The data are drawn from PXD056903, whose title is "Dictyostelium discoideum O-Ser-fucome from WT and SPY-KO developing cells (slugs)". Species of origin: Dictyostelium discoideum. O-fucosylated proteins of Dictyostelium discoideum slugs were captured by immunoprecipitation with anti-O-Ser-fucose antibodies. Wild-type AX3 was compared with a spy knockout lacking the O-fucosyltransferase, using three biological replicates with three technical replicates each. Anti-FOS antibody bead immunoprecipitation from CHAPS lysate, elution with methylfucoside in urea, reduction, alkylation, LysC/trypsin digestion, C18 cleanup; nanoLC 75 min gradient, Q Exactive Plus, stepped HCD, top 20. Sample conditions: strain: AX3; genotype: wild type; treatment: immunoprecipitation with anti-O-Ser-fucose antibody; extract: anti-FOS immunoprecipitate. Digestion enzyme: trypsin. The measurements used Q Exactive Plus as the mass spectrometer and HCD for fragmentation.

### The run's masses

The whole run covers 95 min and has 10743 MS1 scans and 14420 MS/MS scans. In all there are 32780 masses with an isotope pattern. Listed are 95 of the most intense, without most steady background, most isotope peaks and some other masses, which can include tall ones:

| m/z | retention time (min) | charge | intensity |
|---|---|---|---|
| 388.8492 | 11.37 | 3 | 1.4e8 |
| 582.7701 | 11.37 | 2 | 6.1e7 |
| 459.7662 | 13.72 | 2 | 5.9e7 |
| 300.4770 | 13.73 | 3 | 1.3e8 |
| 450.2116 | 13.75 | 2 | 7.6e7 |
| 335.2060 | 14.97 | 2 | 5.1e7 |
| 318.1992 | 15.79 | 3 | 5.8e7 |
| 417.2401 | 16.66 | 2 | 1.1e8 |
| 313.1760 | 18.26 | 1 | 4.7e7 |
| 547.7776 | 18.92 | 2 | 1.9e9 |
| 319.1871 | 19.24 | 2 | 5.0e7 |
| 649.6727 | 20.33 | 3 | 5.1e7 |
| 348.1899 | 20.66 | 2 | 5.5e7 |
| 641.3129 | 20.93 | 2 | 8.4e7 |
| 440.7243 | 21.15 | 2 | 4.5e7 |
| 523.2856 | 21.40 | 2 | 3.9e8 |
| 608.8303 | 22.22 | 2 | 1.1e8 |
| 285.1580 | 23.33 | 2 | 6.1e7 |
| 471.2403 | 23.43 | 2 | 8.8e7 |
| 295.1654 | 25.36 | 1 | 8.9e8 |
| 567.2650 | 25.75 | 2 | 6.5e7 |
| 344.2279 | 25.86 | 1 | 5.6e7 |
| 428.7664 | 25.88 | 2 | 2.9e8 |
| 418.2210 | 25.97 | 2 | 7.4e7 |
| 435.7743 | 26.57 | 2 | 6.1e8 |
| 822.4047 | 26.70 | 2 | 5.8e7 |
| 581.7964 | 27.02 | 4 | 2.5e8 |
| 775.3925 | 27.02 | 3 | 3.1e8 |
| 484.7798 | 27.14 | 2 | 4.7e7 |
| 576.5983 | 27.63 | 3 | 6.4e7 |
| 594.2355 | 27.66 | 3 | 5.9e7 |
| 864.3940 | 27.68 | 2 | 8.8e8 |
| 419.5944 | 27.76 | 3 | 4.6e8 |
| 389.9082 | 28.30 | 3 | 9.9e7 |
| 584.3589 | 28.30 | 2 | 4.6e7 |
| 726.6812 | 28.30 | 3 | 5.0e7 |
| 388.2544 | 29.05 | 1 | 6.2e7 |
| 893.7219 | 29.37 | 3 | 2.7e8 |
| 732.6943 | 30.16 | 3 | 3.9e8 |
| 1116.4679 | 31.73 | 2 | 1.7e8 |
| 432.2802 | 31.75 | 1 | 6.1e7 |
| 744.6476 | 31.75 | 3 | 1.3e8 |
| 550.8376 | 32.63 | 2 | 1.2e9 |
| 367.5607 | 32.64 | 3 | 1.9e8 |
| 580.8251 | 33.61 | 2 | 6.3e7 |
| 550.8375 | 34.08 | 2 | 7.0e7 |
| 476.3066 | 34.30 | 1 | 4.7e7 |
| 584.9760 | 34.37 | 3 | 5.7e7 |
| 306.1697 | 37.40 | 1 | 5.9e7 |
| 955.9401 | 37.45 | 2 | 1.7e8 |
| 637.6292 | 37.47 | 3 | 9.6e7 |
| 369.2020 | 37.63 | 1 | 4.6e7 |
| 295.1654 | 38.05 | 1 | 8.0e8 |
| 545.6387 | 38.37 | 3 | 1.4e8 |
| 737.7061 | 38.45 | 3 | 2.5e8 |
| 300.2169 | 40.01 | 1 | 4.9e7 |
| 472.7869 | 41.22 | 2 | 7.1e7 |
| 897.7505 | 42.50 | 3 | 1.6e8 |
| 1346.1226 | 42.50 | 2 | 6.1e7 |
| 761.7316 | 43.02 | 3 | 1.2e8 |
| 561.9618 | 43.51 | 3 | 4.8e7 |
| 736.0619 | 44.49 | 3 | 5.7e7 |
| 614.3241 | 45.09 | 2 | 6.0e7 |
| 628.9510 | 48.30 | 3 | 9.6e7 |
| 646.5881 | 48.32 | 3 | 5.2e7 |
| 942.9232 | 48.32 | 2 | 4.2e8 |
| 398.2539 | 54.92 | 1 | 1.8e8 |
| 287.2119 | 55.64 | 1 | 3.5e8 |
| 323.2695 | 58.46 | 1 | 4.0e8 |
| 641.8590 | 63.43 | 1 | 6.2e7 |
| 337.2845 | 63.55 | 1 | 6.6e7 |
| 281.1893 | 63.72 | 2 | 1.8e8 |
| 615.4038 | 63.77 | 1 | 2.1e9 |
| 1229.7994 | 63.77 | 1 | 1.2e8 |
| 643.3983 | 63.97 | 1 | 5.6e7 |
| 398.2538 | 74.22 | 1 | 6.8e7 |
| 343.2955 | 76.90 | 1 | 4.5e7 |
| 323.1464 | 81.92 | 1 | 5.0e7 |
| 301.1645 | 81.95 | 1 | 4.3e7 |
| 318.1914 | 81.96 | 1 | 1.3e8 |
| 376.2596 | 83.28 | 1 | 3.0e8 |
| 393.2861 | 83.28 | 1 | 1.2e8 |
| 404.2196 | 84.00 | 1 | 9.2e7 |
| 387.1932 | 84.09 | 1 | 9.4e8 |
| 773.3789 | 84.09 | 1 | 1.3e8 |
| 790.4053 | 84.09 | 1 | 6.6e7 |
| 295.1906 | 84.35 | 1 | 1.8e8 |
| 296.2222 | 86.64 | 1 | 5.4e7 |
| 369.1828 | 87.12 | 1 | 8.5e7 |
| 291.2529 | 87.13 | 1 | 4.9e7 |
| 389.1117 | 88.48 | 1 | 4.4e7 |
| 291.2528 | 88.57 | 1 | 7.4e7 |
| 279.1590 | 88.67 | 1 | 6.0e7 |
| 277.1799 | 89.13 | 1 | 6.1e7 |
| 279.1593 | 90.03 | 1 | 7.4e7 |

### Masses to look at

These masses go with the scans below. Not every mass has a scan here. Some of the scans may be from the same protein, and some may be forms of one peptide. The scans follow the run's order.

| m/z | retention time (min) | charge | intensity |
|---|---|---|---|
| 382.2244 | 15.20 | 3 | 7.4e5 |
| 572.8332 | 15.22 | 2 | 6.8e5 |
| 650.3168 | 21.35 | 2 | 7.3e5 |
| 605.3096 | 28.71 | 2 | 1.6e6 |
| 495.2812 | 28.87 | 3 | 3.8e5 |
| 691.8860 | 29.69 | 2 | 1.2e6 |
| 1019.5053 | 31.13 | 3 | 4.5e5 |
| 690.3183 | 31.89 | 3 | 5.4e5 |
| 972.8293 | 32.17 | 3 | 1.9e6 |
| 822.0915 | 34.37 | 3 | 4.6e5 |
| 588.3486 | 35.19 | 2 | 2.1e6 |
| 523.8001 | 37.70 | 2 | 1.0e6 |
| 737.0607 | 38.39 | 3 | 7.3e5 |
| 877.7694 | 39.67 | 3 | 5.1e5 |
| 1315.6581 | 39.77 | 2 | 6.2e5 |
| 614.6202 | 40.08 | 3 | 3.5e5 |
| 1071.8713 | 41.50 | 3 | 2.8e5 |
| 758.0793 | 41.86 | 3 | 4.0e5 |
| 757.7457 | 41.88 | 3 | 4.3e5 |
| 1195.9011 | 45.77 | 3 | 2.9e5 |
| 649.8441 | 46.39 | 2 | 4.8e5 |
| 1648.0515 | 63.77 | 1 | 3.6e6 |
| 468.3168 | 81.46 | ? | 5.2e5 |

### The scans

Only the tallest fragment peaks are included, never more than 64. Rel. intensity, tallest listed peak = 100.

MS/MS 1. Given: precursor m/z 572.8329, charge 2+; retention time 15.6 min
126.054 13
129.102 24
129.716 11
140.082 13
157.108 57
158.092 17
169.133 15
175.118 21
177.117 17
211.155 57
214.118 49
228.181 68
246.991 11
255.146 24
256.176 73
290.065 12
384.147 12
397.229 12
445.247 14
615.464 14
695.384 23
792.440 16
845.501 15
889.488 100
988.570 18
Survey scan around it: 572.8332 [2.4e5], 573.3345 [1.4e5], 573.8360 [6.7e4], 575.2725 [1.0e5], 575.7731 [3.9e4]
Marked peaks:
157.108 y1-H2O
158.092 y1-NH3
175.118 y1
228.181 a2
255.146 y2-NH3
256.176 b2
445.247 y8^2
695.384 y6
792.440 y7
889.488 y8
988.570 y9
First choice: RVPPPPTQPR 99%
Source protein: Pleckstrin domain-containing protein (gxcX, Q86HN1)

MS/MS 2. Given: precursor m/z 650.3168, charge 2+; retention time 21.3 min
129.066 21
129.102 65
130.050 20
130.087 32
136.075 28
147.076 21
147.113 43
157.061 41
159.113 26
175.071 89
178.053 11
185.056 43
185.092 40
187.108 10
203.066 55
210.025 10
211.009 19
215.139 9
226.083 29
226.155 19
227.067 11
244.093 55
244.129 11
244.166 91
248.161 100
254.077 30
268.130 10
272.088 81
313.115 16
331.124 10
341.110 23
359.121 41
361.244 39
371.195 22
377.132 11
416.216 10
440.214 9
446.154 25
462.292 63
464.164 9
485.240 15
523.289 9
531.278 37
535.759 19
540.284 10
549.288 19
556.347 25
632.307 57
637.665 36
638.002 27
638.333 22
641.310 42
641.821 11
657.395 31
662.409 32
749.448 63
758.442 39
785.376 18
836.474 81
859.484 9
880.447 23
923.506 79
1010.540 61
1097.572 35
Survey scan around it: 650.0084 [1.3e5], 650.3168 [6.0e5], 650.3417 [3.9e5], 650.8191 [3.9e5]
Marked peaks:
129.102 y1-H2O
130.087 y1-NH3
147.113 y1
175.071 a2
185.056 b2-H2O
203.066 b2
215.139 int(IT)
248.161 y2
272.088 b3-H2O
359.121 b4-H2O
361.244 y3
377.132 b4
446.154 b5-H2O
462.292 y4
464.164 b5
540.284 y11-H2O^2
549.288 y11^2
641.310 precursor-H2O^2
662.409 y6
749.448 y7
836.474 y8
923.506 y9
1010.540 y10
1097.572 y11
First choice: DSSSSSSSITITK 99%
Source protein: Pleckstrin domain-containing protein (gxcX, Q86HN1)
Further peaks fit a co-eluting peptide: KDQNPTTTTTTTTAAAVPK/3 at m/z 649.67, with b2 244.129, y2 244.166, y6 556.347, y7 657.395, y8 758.442, b7 785.376

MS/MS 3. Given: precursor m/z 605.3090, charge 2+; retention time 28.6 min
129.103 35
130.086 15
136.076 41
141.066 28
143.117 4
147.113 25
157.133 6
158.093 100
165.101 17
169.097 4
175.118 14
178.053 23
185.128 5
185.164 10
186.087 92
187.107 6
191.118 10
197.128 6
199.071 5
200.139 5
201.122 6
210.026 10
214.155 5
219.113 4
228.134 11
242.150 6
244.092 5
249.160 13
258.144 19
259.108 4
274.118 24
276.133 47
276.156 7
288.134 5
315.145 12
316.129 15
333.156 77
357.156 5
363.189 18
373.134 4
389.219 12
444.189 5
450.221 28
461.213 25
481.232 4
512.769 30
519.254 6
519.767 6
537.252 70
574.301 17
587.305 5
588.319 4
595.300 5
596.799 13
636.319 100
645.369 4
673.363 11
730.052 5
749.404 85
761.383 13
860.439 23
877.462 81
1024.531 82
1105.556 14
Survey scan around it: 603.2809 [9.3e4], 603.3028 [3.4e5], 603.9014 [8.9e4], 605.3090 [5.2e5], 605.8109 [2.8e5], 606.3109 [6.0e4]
Marked peaks:
129.103 y1-H2O
130.086 y1-NH3
147.113 y1
158.093 a2
169.097 int(VS-H2O)
186.087 b2
187.107 int(VS)
191.118 int(AF-CO)
214.155 int(QI-CO)
219.113 int(AF)
242.150 int(QI)
258.144 y2-H2O
276.133 int(FQ)
276.156 y2
315.145 b3-H2O
316.129 b3-NH3
333.156 b3
363.189 y3
389.219 int(FQI)
444.189 b4-NH3
450.221 y4
461.213 b4
512.769 y9^2
537.252 y5
574.301 b5
596.799 precursor-NH3^2
636.319 y6
645.369 a6
673.363 b6
749.404 y7
860.439 y8-NH3
877.462 y8
1024.531 y9
First choice: NAFQIVSSSEK 99%
Source protein: Pleckstrin domain-containing protein (gxcX, Q86HN1)

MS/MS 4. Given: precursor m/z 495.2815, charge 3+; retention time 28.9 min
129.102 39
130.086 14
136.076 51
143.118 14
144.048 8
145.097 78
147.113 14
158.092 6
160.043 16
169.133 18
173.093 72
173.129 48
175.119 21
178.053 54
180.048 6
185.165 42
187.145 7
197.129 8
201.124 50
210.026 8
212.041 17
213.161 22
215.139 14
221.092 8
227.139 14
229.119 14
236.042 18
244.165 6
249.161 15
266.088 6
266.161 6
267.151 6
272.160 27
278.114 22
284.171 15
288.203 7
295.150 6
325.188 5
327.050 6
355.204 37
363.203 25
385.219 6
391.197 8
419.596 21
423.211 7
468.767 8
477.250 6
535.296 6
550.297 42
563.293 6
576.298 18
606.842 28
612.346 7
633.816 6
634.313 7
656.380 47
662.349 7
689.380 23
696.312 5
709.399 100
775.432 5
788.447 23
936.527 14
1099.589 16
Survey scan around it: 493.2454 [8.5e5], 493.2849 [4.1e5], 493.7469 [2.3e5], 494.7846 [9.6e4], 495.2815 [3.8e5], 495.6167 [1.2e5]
Marked peaks:
129.102 y1-H2O
130.086 y1-NH3
136.076 imm(Y)
145.097 a2
147.113 y1
169.133 int(PV-CO)
173.093 b2
185.165 int(VI-CO)
197.129 int(PV)
213.161 int(VI)
221.092 int(YG)
244.165 a3
266.161 y2-H2O
272.160 b3
278.114 int(YGG)
284.171 y2
325.188 int(PVQ)
355.204 y6^2
385.219 y3
391.197 int(IYGG)
468.767 y9^2
550.297 y10^2
563.293 int(PVQTH)
606.842 y11^2
612.346 y5
656.380 y12^2
662.349 b7
709.399 y6
775.432 b8
936.527 y9
1099.589 y10
First choice: TAVIYGGIPVQTHK 99%
Source protein: RNA helicase (uap56, Q55CR6)

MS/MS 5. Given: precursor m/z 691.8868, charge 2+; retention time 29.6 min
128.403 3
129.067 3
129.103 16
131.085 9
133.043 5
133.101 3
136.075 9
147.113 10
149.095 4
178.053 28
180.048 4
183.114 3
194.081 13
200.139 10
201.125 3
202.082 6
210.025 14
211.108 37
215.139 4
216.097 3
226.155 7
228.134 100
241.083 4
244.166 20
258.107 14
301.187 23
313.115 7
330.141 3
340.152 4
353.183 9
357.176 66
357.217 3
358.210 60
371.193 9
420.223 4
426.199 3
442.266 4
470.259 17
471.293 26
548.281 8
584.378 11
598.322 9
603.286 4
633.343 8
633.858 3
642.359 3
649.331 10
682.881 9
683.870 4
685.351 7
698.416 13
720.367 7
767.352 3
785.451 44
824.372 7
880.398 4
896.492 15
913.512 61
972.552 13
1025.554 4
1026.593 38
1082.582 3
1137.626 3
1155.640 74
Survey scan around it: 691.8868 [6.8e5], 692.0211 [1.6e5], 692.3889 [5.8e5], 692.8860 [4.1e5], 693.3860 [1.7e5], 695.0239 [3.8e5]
Marked peaks:
129.103 y1-H2O
147.113 y1
200.139 a2
202.082 int(SN)
211.108 b2-NH3
216.097 int(QS)
226.155 y2-H2O
228.134 b2
244.166 y2
258.107 int(QE)
301.187 y3
330.141 int(QSN)
340.152 b3-NH3
353.183 int(QEI-H2O)
357.176 b3
358.210 y4
371.193 int(QEI)
442.266 a4
470.259 b4
471.293 y5
584.378 y6
598.322 b5
633.343 y12-H2O^2
642.359 y12^2
682.881 precursor-H2O^2
685.351 b6
698.416 y7
785.451 y8
896.492 y9-NH3
913.512 y9
1025.554 b9
1026.593 y10
1082.582 b10
1137.626 y11-H2O
1155.640 y11
First choice: VQEIQSNLIGGPK 99%
Source protein: Pleckstrin domain-containing protein (gxcX, Q86HN1)

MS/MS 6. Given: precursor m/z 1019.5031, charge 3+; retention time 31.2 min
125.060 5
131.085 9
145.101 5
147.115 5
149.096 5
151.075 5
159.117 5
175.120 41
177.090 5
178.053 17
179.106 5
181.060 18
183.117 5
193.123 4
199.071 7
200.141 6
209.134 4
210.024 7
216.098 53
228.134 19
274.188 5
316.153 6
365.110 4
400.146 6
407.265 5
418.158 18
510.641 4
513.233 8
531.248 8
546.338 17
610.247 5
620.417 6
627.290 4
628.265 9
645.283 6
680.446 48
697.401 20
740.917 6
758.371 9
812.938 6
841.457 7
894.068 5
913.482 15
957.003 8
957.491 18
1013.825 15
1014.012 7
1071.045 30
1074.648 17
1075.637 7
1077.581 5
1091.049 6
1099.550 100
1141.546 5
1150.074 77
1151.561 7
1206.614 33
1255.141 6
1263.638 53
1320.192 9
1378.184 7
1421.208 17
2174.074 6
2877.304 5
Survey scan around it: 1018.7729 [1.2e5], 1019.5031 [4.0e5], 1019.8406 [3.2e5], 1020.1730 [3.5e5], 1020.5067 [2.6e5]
Marked peaks:
175.120 y1
199.071 b2-NH3
200.141 int(LN-CO)
216.098 b2
228.134 int(LN)
274.188 y2
316.153 int(SDL)
400.146 b4-H2O
407.265 int(PPLV)
418.158 b4
513.233 b5-H2O
531.248 b5
546.338 y10^2
628.265 b6-NH3
645.283 b6
680.446 y6
697.401 y14^2
740.917 y15^2
758.371 b7
812.938 y17^2
841.457 y18^2
913.482 y20^2
957.003 y21^2
1013.825 precursor-NH3^3
1014.012 y22^2
1071.045 y24^2
1074.648 y10-NH3
1091.049 y25-NH3^2
1099.550 y25^2
1150.074 y26^2
1206.614 y27^2
1263.638 y28^2
1320.192 y29^2
1421.208 y31^2
First choice: SQSDLNLTGGGNSGSGSGSGGSTPTGRPPLVVR 99%
Source protein: Pleckstrin domain-containing protein (gxcX, Q86HN1)

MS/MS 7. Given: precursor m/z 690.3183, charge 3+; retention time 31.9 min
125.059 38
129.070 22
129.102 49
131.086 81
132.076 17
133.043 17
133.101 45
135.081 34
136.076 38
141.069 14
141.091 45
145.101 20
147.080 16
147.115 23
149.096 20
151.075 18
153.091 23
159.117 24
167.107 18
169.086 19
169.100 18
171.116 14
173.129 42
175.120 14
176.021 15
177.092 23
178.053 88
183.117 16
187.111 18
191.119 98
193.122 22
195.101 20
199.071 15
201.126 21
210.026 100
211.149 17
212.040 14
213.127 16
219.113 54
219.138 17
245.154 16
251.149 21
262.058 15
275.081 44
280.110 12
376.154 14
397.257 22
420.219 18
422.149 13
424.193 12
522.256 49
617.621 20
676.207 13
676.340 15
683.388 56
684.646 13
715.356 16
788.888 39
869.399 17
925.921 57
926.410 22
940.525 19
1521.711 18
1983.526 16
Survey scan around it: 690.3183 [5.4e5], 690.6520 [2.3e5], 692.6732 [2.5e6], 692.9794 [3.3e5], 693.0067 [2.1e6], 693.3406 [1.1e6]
Marked peaks:
129.102 y1-H2O
133.043 imm(C(cam))
147.115 y1
191.119 a2
219.113 b2
397.257 y3
422.149 int(FNC[+57.0215])
424.193 int(SAQH)
617.621 y17^3
683.388 y6
684.646 precursor-NH3^3
715.356 y14^2
788.888 y15^2
925.921 y17^2
940.525 y9
First choice: AFNC[+57.0215]FDTDGTGSISAQHLK 90%
Source protein: Calcium-binding protein (DDB_G0285265, Q54NH0)

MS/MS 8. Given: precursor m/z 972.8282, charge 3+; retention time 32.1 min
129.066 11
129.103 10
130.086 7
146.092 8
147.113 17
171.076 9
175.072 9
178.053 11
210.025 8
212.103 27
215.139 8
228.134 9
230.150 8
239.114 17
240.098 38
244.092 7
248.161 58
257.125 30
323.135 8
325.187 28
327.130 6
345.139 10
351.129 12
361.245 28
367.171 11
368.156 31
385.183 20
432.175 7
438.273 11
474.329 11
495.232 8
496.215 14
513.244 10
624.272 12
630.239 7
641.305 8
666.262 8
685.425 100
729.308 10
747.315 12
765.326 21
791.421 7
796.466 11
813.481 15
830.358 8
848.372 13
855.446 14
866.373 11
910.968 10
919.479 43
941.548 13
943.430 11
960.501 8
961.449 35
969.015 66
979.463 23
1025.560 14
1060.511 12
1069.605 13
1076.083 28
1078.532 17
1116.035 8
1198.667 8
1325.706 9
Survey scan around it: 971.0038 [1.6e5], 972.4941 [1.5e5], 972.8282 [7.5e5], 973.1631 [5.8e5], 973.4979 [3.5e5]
Marked peaks:
129.103 y1-H2O
130.086 y1-NH3
147.113 y1
175.072 b2
212.103 int(PN)
215.139 int(TI)
228.134 int(VQ)
230.150 y2-H2O
244.092 b3-H2O
248.161 y2
257.125 int(QQ)
325.187 int(PNL)
345.139 b4-H2O
361.245 y3
385.183 int(QQQ)
432.175 b5-H2O
438.273 int(PNLI)
474.329 y4
513.244 int(QQQQ)
666.262 b7
685.425 y6
747.315 b8-H2O
765.326 b8
791.421 y13^2
796.466 y7-NH3
813.481 y7
848.372 b9-H2O
855.446 y14^2
866.373 b9
910.968 y15-NH3^2
919.479 y15^2
941.548 y8
960.501 y16-NH3^2
961.449 b10-H2O
969.015 y16^2
979.463 b10
1025.560 y17^2
1060.511 b11-H2O
1069.605 y9
1076.083 y18^2
1078.532 b11
1325.706 y11
First choice: SSSTSSEVTIVQQQQQQQQQPNLITK at M+1 99%
Source protein: Pleckstrin domain-containing protein (gxcX, Q86HN1)

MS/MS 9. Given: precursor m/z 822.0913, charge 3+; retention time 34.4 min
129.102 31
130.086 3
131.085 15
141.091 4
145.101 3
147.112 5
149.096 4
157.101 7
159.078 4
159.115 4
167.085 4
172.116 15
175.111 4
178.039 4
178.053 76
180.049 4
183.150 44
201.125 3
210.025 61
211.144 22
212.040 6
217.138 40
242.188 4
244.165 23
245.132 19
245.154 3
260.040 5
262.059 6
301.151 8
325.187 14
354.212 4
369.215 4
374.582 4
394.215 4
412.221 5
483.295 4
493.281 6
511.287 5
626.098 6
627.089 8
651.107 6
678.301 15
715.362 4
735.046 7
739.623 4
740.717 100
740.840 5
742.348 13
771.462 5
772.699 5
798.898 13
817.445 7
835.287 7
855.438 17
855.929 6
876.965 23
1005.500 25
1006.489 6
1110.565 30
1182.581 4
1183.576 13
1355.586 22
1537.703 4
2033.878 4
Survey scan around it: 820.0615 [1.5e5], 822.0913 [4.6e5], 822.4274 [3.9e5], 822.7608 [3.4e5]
Marked peaks:
129.102 y1-H2O
130.086 y1-NH3
147.112 y1
217.138 a2
244.165 y2
245.132 b2
301.151 y5^2
325.187 int(PIN)
354.212 y3-H2O
412.221 int(PINS)
511.287 int(PINSV)
678.301 y12^2
740.717 y20^3
742.348 y13^2
798.898 y14^2
855.438 y15^2
1005.500 y18^2
1110.565 y20^2
1355.586 y12
First choice: MLPINSVILKPSNNNNNNDQPK 90%
Source protein: Pleckstrin domain-containing protein (gxcX, Q86HN1)

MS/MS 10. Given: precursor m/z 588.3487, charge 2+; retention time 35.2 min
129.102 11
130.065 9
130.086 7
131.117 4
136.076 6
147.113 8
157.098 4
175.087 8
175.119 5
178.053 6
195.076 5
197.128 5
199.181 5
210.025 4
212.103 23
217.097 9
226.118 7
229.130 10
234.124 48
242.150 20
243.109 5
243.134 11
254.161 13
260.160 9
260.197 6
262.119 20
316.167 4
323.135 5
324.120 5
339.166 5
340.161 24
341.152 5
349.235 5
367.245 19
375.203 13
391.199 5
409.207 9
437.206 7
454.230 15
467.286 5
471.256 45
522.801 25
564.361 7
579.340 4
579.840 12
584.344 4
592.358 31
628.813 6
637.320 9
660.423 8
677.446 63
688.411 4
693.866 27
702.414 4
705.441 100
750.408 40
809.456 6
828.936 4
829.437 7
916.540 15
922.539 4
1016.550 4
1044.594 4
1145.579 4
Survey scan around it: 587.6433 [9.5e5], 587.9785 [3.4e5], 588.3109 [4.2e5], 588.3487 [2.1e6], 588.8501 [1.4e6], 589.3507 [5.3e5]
Marked peaks:
242.150 y2-H2O
243.134 y2-NH3
254.161 b2
260.160 y2
340.161 int(PNQ)
349.235 b3-H2O
367.245 b3
454.230 y4-NH3
471.256 y4
522.801 b9^2
564.361 a5
579.340 precursor-H2O^2
579.840 precursor-NH3^2
584.344 y5
592.358 b5
677.446 a6
688.411 b6-NH3
705.441 b6
809.456 y7
916.540 b8
922.539 y8
1044.594 b9
First choice: RPLPQIPNQL 99%
Source protein: Pleckstrin domain-containing protein (gxcX, Q86HN1)

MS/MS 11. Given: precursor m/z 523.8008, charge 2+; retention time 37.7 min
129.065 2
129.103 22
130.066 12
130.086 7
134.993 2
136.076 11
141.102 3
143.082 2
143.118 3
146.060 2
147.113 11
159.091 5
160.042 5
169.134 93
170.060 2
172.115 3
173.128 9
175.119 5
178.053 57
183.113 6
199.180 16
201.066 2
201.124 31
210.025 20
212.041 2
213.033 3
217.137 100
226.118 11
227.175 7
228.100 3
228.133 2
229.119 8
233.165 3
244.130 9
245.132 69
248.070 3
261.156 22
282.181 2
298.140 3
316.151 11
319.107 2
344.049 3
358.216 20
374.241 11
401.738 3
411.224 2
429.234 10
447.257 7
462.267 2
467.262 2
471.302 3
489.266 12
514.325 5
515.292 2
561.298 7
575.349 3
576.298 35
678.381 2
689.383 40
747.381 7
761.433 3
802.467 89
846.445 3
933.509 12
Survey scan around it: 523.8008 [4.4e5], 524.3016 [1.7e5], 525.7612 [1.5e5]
Marked peaks:
129.103 y1-H2O
130.086 y1-NH3
147.113 y1
173.128 int(LS-CO)
183.113 int(LS-H2O)
199.180 int(LL-CO)
201.124 int(LS)
217.137 a2
227.175 int(LL)
228.133 int(IN)
229.119 int(DI)
244.130 y2-NH3
245.132 b2
261.156 y2
298.140 int(LSD-H2O)
316.151 int(LSD)
358.216 b3
374.241 y3
401.738 y7^2
429.234 int(LLSD)
467.262 y8^2
471.302 b4
489.266 y4
515.292 precursor-NH3^2
576.298 y5
689.383 y6
802.467 y7
933.509 y8
First choice: LMLLSDINK 99%
Source protein: Pleckstrin domain-containing protein (gxcX, Q86HN1)

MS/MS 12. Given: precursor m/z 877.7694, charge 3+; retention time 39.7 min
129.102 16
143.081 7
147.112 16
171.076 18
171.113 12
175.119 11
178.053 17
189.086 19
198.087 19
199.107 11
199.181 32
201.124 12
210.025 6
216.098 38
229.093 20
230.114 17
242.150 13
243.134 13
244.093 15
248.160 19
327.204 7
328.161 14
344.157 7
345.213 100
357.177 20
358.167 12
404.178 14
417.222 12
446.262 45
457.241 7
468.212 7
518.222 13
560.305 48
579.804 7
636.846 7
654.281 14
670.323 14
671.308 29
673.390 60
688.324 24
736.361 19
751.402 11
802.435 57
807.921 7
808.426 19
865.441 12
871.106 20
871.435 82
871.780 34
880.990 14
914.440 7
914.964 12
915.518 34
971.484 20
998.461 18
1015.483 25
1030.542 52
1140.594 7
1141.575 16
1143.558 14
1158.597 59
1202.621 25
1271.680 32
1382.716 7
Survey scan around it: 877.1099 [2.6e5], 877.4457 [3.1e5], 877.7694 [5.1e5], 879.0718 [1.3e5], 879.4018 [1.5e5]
Marked peaks:
129.102 y1-H2O
147.112 y1
171.076 b2-H2O
171.113 int(GI)
189.086 b2
198.087 int(TN-H2O)
199.107 int(TP)
216.098 int(TN)
229.093 int(NN)
230.114 int(TQ)
242.150 int(QL)
243.134 int(LE)
244.093 int(QD)
248.160 y2
327.204 y3-H2O
328.161 int(NNV)
344.157 int(NTQ)
345.213 y3
357.177 int(LQD)
404.178 b4
446.262 y4
457.241 int(NTQL)
518.222 b5
560.305 y5
579.804 y10^2
670.323 b7-H2O
671.308 b7-NH3
673.390 y6
688.324 b7
802.435 y7
807.921 y14^2
808.426 y14^2 iso1
871.106 precursor-H2O^3
871.435 precursor-NH3^3
915.518 y8
971.484 y17^2
998.461 b10-NH3
1015.483 b10
1030.542 y9
1140.594 y10-H2O
1141.575 y10-NH3
1158.597 y10
1271.680 y11
1382.716 y12-NH3
First choice: STNTNGINNVNTQLQDLEINTPTK at M+2 30%; else STNTNGINNVN[+0.9840]TQLQDLEINTPTK at M+1 30%; else STNTNGINNVNTQ[+0.9840]LQDLEINTPTK at M+1 10%; else STNTNGINN[+0.9840]VNTQLQDLEINTPTK at M+1 10%
The 1 Da shift has two readings: isotope or deamidation.
Source protein: Pleckstrin domain-containing protein (gxcX, Q86HN1)

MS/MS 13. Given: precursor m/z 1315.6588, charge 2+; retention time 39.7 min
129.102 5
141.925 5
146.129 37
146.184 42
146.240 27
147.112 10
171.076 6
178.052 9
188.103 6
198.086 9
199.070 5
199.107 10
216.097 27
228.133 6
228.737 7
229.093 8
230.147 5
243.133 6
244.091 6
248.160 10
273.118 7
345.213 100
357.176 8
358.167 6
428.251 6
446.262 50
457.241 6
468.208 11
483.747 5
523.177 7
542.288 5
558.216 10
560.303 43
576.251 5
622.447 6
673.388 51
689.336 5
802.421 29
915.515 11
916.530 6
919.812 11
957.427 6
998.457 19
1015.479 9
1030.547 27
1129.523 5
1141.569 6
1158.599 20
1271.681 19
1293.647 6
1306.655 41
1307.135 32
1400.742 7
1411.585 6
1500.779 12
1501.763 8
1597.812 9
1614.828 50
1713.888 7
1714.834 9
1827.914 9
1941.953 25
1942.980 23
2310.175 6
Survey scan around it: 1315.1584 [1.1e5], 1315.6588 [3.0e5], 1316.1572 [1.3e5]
Marked peaks:
129.102 y1-H2O
147.112 y1
171.076 b2-H2O
188.103 int(TN-CO)
198.086 int(TN-H2O)
199.107 int(TP)
216.097 int(TN)
228.133 int(IN)
229.093 int(NN)
230.147 y2-H2O
243.133 int(LE)
244.091 int(QD)
248.160 y2
273.118 int(TNG)
345.213 y3
357.176 int(LQD)
428.251 y4-H2O
446.262 y4
457.241 int(NTQL)
542.288 y5-H2O
558.216 b6-NH3
560.303 y5
673.388 y6
802.421 y7
915.515 y8
998.457 b10-NH3
1015.479 b10
1030.547 y9
1129.523 b11
1141.569 y10-NH3
1158.599 y10
1271.681 y11
1306.655 precursor-NH3^2
1500.779 y13
1597.812 y14-NH3
1614.828 y14
1713.888 y15
2310.175 y21-NH3
First choice: STNTNGINNVNTQLQDLEINTPTK at M+1 99%
Source protein: Pleckstrin domain-containing protein (gxcX, Q86HN1)

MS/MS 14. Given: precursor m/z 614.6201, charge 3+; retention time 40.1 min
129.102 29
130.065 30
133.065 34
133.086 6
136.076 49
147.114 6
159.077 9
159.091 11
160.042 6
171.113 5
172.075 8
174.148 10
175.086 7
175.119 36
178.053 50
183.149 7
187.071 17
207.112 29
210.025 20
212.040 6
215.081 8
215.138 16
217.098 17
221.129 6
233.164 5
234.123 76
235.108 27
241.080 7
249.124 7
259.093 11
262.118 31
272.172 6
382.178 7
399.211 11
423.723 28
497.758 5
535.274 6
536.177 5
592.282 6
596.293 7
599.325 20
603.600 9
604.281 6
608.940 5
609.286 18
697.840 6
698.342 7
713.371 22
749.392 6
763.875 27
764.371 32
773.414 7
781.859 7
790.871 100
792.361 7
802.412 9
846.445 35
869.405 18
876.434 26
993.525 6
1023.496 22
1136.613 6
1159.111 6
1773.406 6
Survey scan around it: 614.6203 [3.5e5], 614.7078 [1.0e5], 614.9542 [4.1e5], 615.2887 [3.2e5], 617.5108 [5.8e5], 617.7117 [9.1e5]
Marked peaks:
136.076 imm(Y)
175.119 y1
234.123 a2
262.118 b2
399.211 y3
599.325 y5
608.940 precursor-NH3^3
697.840 y11^2
698.342 y11^2 iso1
713.371 y6
781.859 y13-H2O^2
790.871 y13^2
876.434 y7
1023.496 y8
First choice: NFGEEELFYNSLSHR 99%
Source protein: Pleckstrin domain-containing protein (gxcX, Q86HN1)

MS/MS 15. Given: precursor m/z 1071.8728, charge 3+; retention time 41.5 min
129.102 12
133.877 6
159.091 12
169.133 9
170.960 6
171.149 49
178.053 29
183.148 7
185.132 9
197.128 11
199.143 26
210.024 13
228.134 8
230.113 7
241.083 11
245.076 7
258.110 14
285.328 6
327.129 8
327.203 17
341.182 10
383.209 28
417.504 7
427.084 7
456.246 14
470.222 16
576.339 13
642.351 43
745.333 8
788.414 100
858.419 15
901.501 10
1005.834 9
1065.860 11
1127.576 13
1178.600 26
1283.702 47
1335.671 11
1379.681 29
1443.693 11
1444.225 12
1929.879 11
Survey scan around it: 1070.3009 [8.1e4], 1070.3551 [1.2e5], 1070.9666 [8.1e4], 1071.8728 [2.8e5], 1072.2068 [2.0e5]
Marked peaks:
129.102 y1-H2O
159.091 imm(W)
169.133 int(VP-CO)
171.149 a2
197.128 int(VP)
199.143 b2
228.134 int(VQ)
230.113 int(QE-CO)
245.076 int(DE)
258.110 int(QE)
327.203 b3
341.182 int(PDK)
383.209 int(PVW)
456.246 b4
470.222 int(PDKE)
576.339 y5
642.351 y11^2
745.333 b7
788.414 y7
858.419 b8
901.501 y8
1065.860 precursor-NH3^3
1127.576 y20^2
1283.702 y11
1335.671 y24^2
1443.693 y26^2
1929.879 b18
First choice: VVQESSDITNSQLNADEVPVWIPDKEATK at M+1 90%
Source protein: Pleckstrin domain-containing protein (gxcX, Q86HN1)

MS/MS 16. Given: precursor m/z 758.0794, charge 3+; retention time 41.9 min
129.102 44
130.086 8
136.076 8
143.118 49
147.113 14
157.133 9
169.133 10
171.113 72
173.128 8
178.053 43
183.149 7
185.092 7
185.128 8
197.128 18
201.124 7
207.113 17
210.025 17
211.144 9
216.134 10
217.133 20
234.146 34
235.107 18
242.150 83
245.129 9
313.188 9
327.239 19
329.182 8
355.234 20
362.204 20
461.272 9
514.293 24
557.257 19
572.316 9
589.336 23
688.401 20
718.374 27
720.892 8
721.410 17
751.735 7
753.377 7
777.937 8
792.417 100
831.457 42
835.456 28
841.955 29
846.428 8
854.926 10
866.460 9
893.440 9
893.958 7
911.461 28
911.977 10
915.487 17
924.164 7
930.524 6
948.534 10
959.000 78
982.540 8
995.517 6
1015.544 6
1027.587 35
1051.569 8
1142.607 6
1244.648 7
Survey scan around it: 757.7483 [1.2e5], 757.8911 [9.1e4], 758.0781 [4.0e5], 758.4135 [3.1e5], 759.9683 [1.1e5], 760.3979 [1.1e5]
Marked peaks:
129.102 y1-H2O
130.086 y1-NH3
143.118 a2
147.113 y1
157.133 int(LA-CO)
169.133 int(VP-CO)
171.113 b2
173.128 int(IS-CO)
185.092 int(PS)
185.128 int(LA)
197.128 int(VP)
201.124 int(IS)
207.113 int(SF-CO)
216.134 y2-H2O
234.146 y2
235.107 int(SF)
242.150 b3
313.188 int(PSK)
327.239 a4
355.234 b4
362.204 y3
461.272 y4
514.293 y9^2
557.257 int(PSKED)
589.336 b6
688.401 b7
718.374 y6
720.892 b14^2
792.417 y14^2
831.457 y7
841.955 b16^2
915.487 y16^2
930.524 y8
959.000 y17^2
1015.544 y18^2
1027.587 y9
1142.607 y10
1244.648 b12
First choice: GLAISFVPSKEDPVLEQVQSK at M+1 99%
Source protein: RNA helicase (uap56, Q55CR6)

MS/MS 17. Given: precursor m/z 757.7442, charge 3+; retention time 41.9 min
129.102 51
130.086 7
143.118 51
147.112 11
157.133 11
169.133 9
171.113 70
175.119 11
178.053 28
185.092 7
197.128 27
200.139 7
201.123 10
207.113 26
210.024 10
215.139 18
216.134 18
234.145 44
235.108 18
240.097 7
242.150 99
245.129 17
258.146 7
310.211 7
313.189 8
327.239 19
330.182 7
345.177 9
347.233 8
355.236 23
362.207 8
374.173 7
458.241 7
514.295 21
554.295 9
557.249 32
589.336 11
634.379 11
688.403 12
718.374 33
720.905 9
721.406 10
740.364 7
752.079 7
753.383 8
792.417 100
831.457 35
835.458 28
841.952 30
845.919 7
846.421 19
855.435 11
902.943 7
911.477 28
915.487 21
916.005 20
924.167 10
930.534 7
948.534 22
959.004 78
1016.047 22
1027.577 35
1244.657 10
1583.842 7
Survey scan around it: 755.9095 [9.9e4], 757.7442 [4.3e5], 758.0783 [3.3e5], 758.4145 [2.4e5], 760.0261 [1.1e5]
Marked peaks:
129.102 y1-H2O
130.086 y1-NH3
143.118 a2
147.112 y1
169.133 int(VP-CO)
171.113 b2
185.092 int(PS)
197.128 int(VP)
201.123 int(IS)
207.113 int(SF-CO)
216.134 y2-H2O
234.145 y2
235.108 int(SF)
242.150 b3
258.146 int(KE)
310.211 int(PVL)
313.189 int(PSK)
327.239 a4
345.177 y3-NH3
355.236 b4
362.207 y3
514.295 y9^2
589.336 b6
688.403 b7
718.374 y6
752.079 precursor-NH3^3
792.417 y14^2
831.457 y7
841.952 b16^2
915.487 y16^2
930.534 y8
959.004 y17^2
1027.577 y9
1244.657 b12
1583.842 y14
First choice: GLAISFVPSKEDPVLEQVQSK 99%
Source protein: RNA helicase (uap56, Q55CR6)

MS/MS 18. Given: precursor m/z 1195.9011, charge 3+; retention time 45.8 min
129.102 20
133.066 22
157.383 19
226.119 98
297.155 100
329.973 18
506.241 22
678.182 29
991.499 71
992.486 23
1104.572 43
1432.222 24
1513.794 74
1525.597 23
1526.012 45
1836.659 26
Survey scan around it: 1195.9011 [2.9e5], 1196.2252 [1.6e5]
Marked peaks:
129.102 y1-H2O
297.155 int(PQA)
506.241 y4
991.499 y9
1104.572 y10
1513.794 y14
First choice: VIGDC[+57.0215]GFEHPSEVQNEC[+57.0215]IPQAILGTDVIC[+57.0215]QAK at M+1 60%
Source protein: RNA helicase (uap56, Q55CR6), if the peptide is right

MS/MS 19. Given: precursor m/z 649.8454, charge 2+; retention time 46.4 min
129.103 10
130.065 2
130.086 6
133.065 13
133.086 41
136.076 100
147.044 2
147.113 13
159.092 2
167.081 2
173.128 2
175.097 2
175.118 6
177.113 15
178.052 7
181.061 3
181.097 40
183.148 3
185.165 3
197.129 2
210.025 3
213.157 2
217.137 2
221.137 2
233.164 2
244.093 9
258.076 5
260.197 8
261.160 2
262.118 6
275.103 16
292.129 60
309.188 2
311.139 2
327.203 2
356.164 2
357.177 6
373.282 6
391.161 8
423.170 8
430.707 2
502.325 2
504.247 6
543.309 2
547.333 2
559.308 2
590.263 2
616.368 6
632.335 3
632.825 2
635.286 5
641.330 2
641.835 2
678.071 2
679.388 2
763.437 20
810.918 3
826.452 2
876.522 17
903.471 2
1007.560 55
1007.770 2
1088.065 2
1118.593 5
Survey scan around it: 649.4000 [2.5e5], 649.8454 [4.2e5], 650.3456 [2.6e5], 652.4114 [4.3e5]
Marked peaks:
129.103 y1-H2O
130.086 y1-NH3
136.076 imm(Y)
147.113 y1
233.164 int(LF-CO)
244.093 int(NE)
260.197 y2
261.160 int(LF)
262.118 int(FN)
275.103 b2-NH3
292.129 b2
357.177 int(NEI)
373.282 y3
391.161 int(FNE)
423.170 b3
502.325 y4
504.247 int(LFNE)
559.308 y9-H2O^2
616.368 y5
641.330 precursor-NH3^2
641.835 precursor-NH3^2 iso1
763.437 y6
876.522 y7
1007.560 y8
1118.593 y9-NH3
First choice: YQMLFNEILK 99%
Source protein: Pleckstrin domain-containing protein (gxcX, Q86HN1)

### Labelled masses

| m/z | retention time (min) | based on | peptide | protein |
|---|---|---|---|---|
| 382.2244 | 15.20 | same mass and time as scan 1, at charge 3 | RVPPPPTQPR | gxcX |
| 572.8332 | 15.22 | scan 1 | RVPPPPTQPR | gxcX |
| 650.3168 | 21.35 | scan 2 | DSSSSSSSITITK | gxcX |
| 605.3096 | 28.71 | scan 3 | NAFQIVSSSEK | gxcX |
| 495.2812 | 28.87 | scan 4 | TAVIYGGIPVQTHK | uap56 |
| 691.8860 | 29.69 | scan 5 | VQEIQSNLIGGPK | gxcX |
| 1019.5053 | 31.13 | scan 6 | SQSDLNLTGGGNSGSGSGSGGSTPTGRPPLVVR | gxcX |
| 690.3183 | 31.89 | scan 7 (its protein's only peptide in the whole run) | AFNC[+57.0215]FDTDGTGSISAQHLK | Calcium-binding protein (Q54NH0) (rests on one peptide) |
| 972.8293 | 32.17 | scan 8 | SSSTSSEVTIVQQQQQQQQQPNLITK at M+1 | gxcX |
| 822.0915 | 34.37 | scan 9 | MLPINSVILKPSNNNNNNDQPK | gxcX |
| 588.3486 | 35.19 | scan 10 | RPLPQIPNQL | gxcX |
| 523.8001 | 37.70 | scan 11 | LMLLSDINK | gxcX |
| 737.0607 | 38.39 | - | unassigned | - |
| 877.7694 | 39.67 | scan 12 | STNTNGINNVNTQLQDLEINTPTK at M+2 (uncertain) | gxcX |
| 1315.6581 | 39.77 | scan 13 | STNTNGINNVNTQLQDLEINTPTK at M+1 | gxcX |
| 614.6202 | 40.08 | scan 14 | NFGEEELFYNSLSHR | gxcX |
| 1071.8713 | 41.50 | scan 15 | VVQESSDITNSQLNADEVPVWIPDKEATK at M+1 | gxcX |
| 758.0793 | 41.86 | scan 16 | GLAISFVPSKEDPVLEQVQSK at M+1 | uap56 |
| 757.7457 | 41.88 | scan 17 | GLAISFVPSKEDPVLEQVQSK | uap56 |
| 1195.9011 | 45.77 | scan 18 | VIGDC[+57.0215]GFEHPSEVQNEC[+57.0215]IPQAILGTDVIC[+57.0215]QAK at M+1 (uncertain) | uap56, if the peptide is right |
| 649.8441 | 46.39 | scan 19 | YQMLFNEILK | gxcX |
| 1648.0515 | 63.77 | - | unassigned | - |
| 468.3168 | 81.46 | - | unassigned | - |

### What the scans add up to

- Scans 1, 2, 3, 5, 6, 8, 9, 10, 11, 12, 13, 14, 15 and 19: 13 peptides of Pleckstrin domain-containing protein (gxcX, Q86HN1). These scans cover residues 104-118, 264-273, 312-324, 414-422, 434-444, 473-501, 679-691, 700-732, 749-770, 976-985, 1048-1071, 1089-1114 and 1156-1165 of its 1165 residues.
- Scans 4, 16 and 17: 2 peptides of RNA helicase (uap56, Q55CR6). These scans cover residues 148-161 and 388-408 of its 428 residues. Scan 18 may belong here too.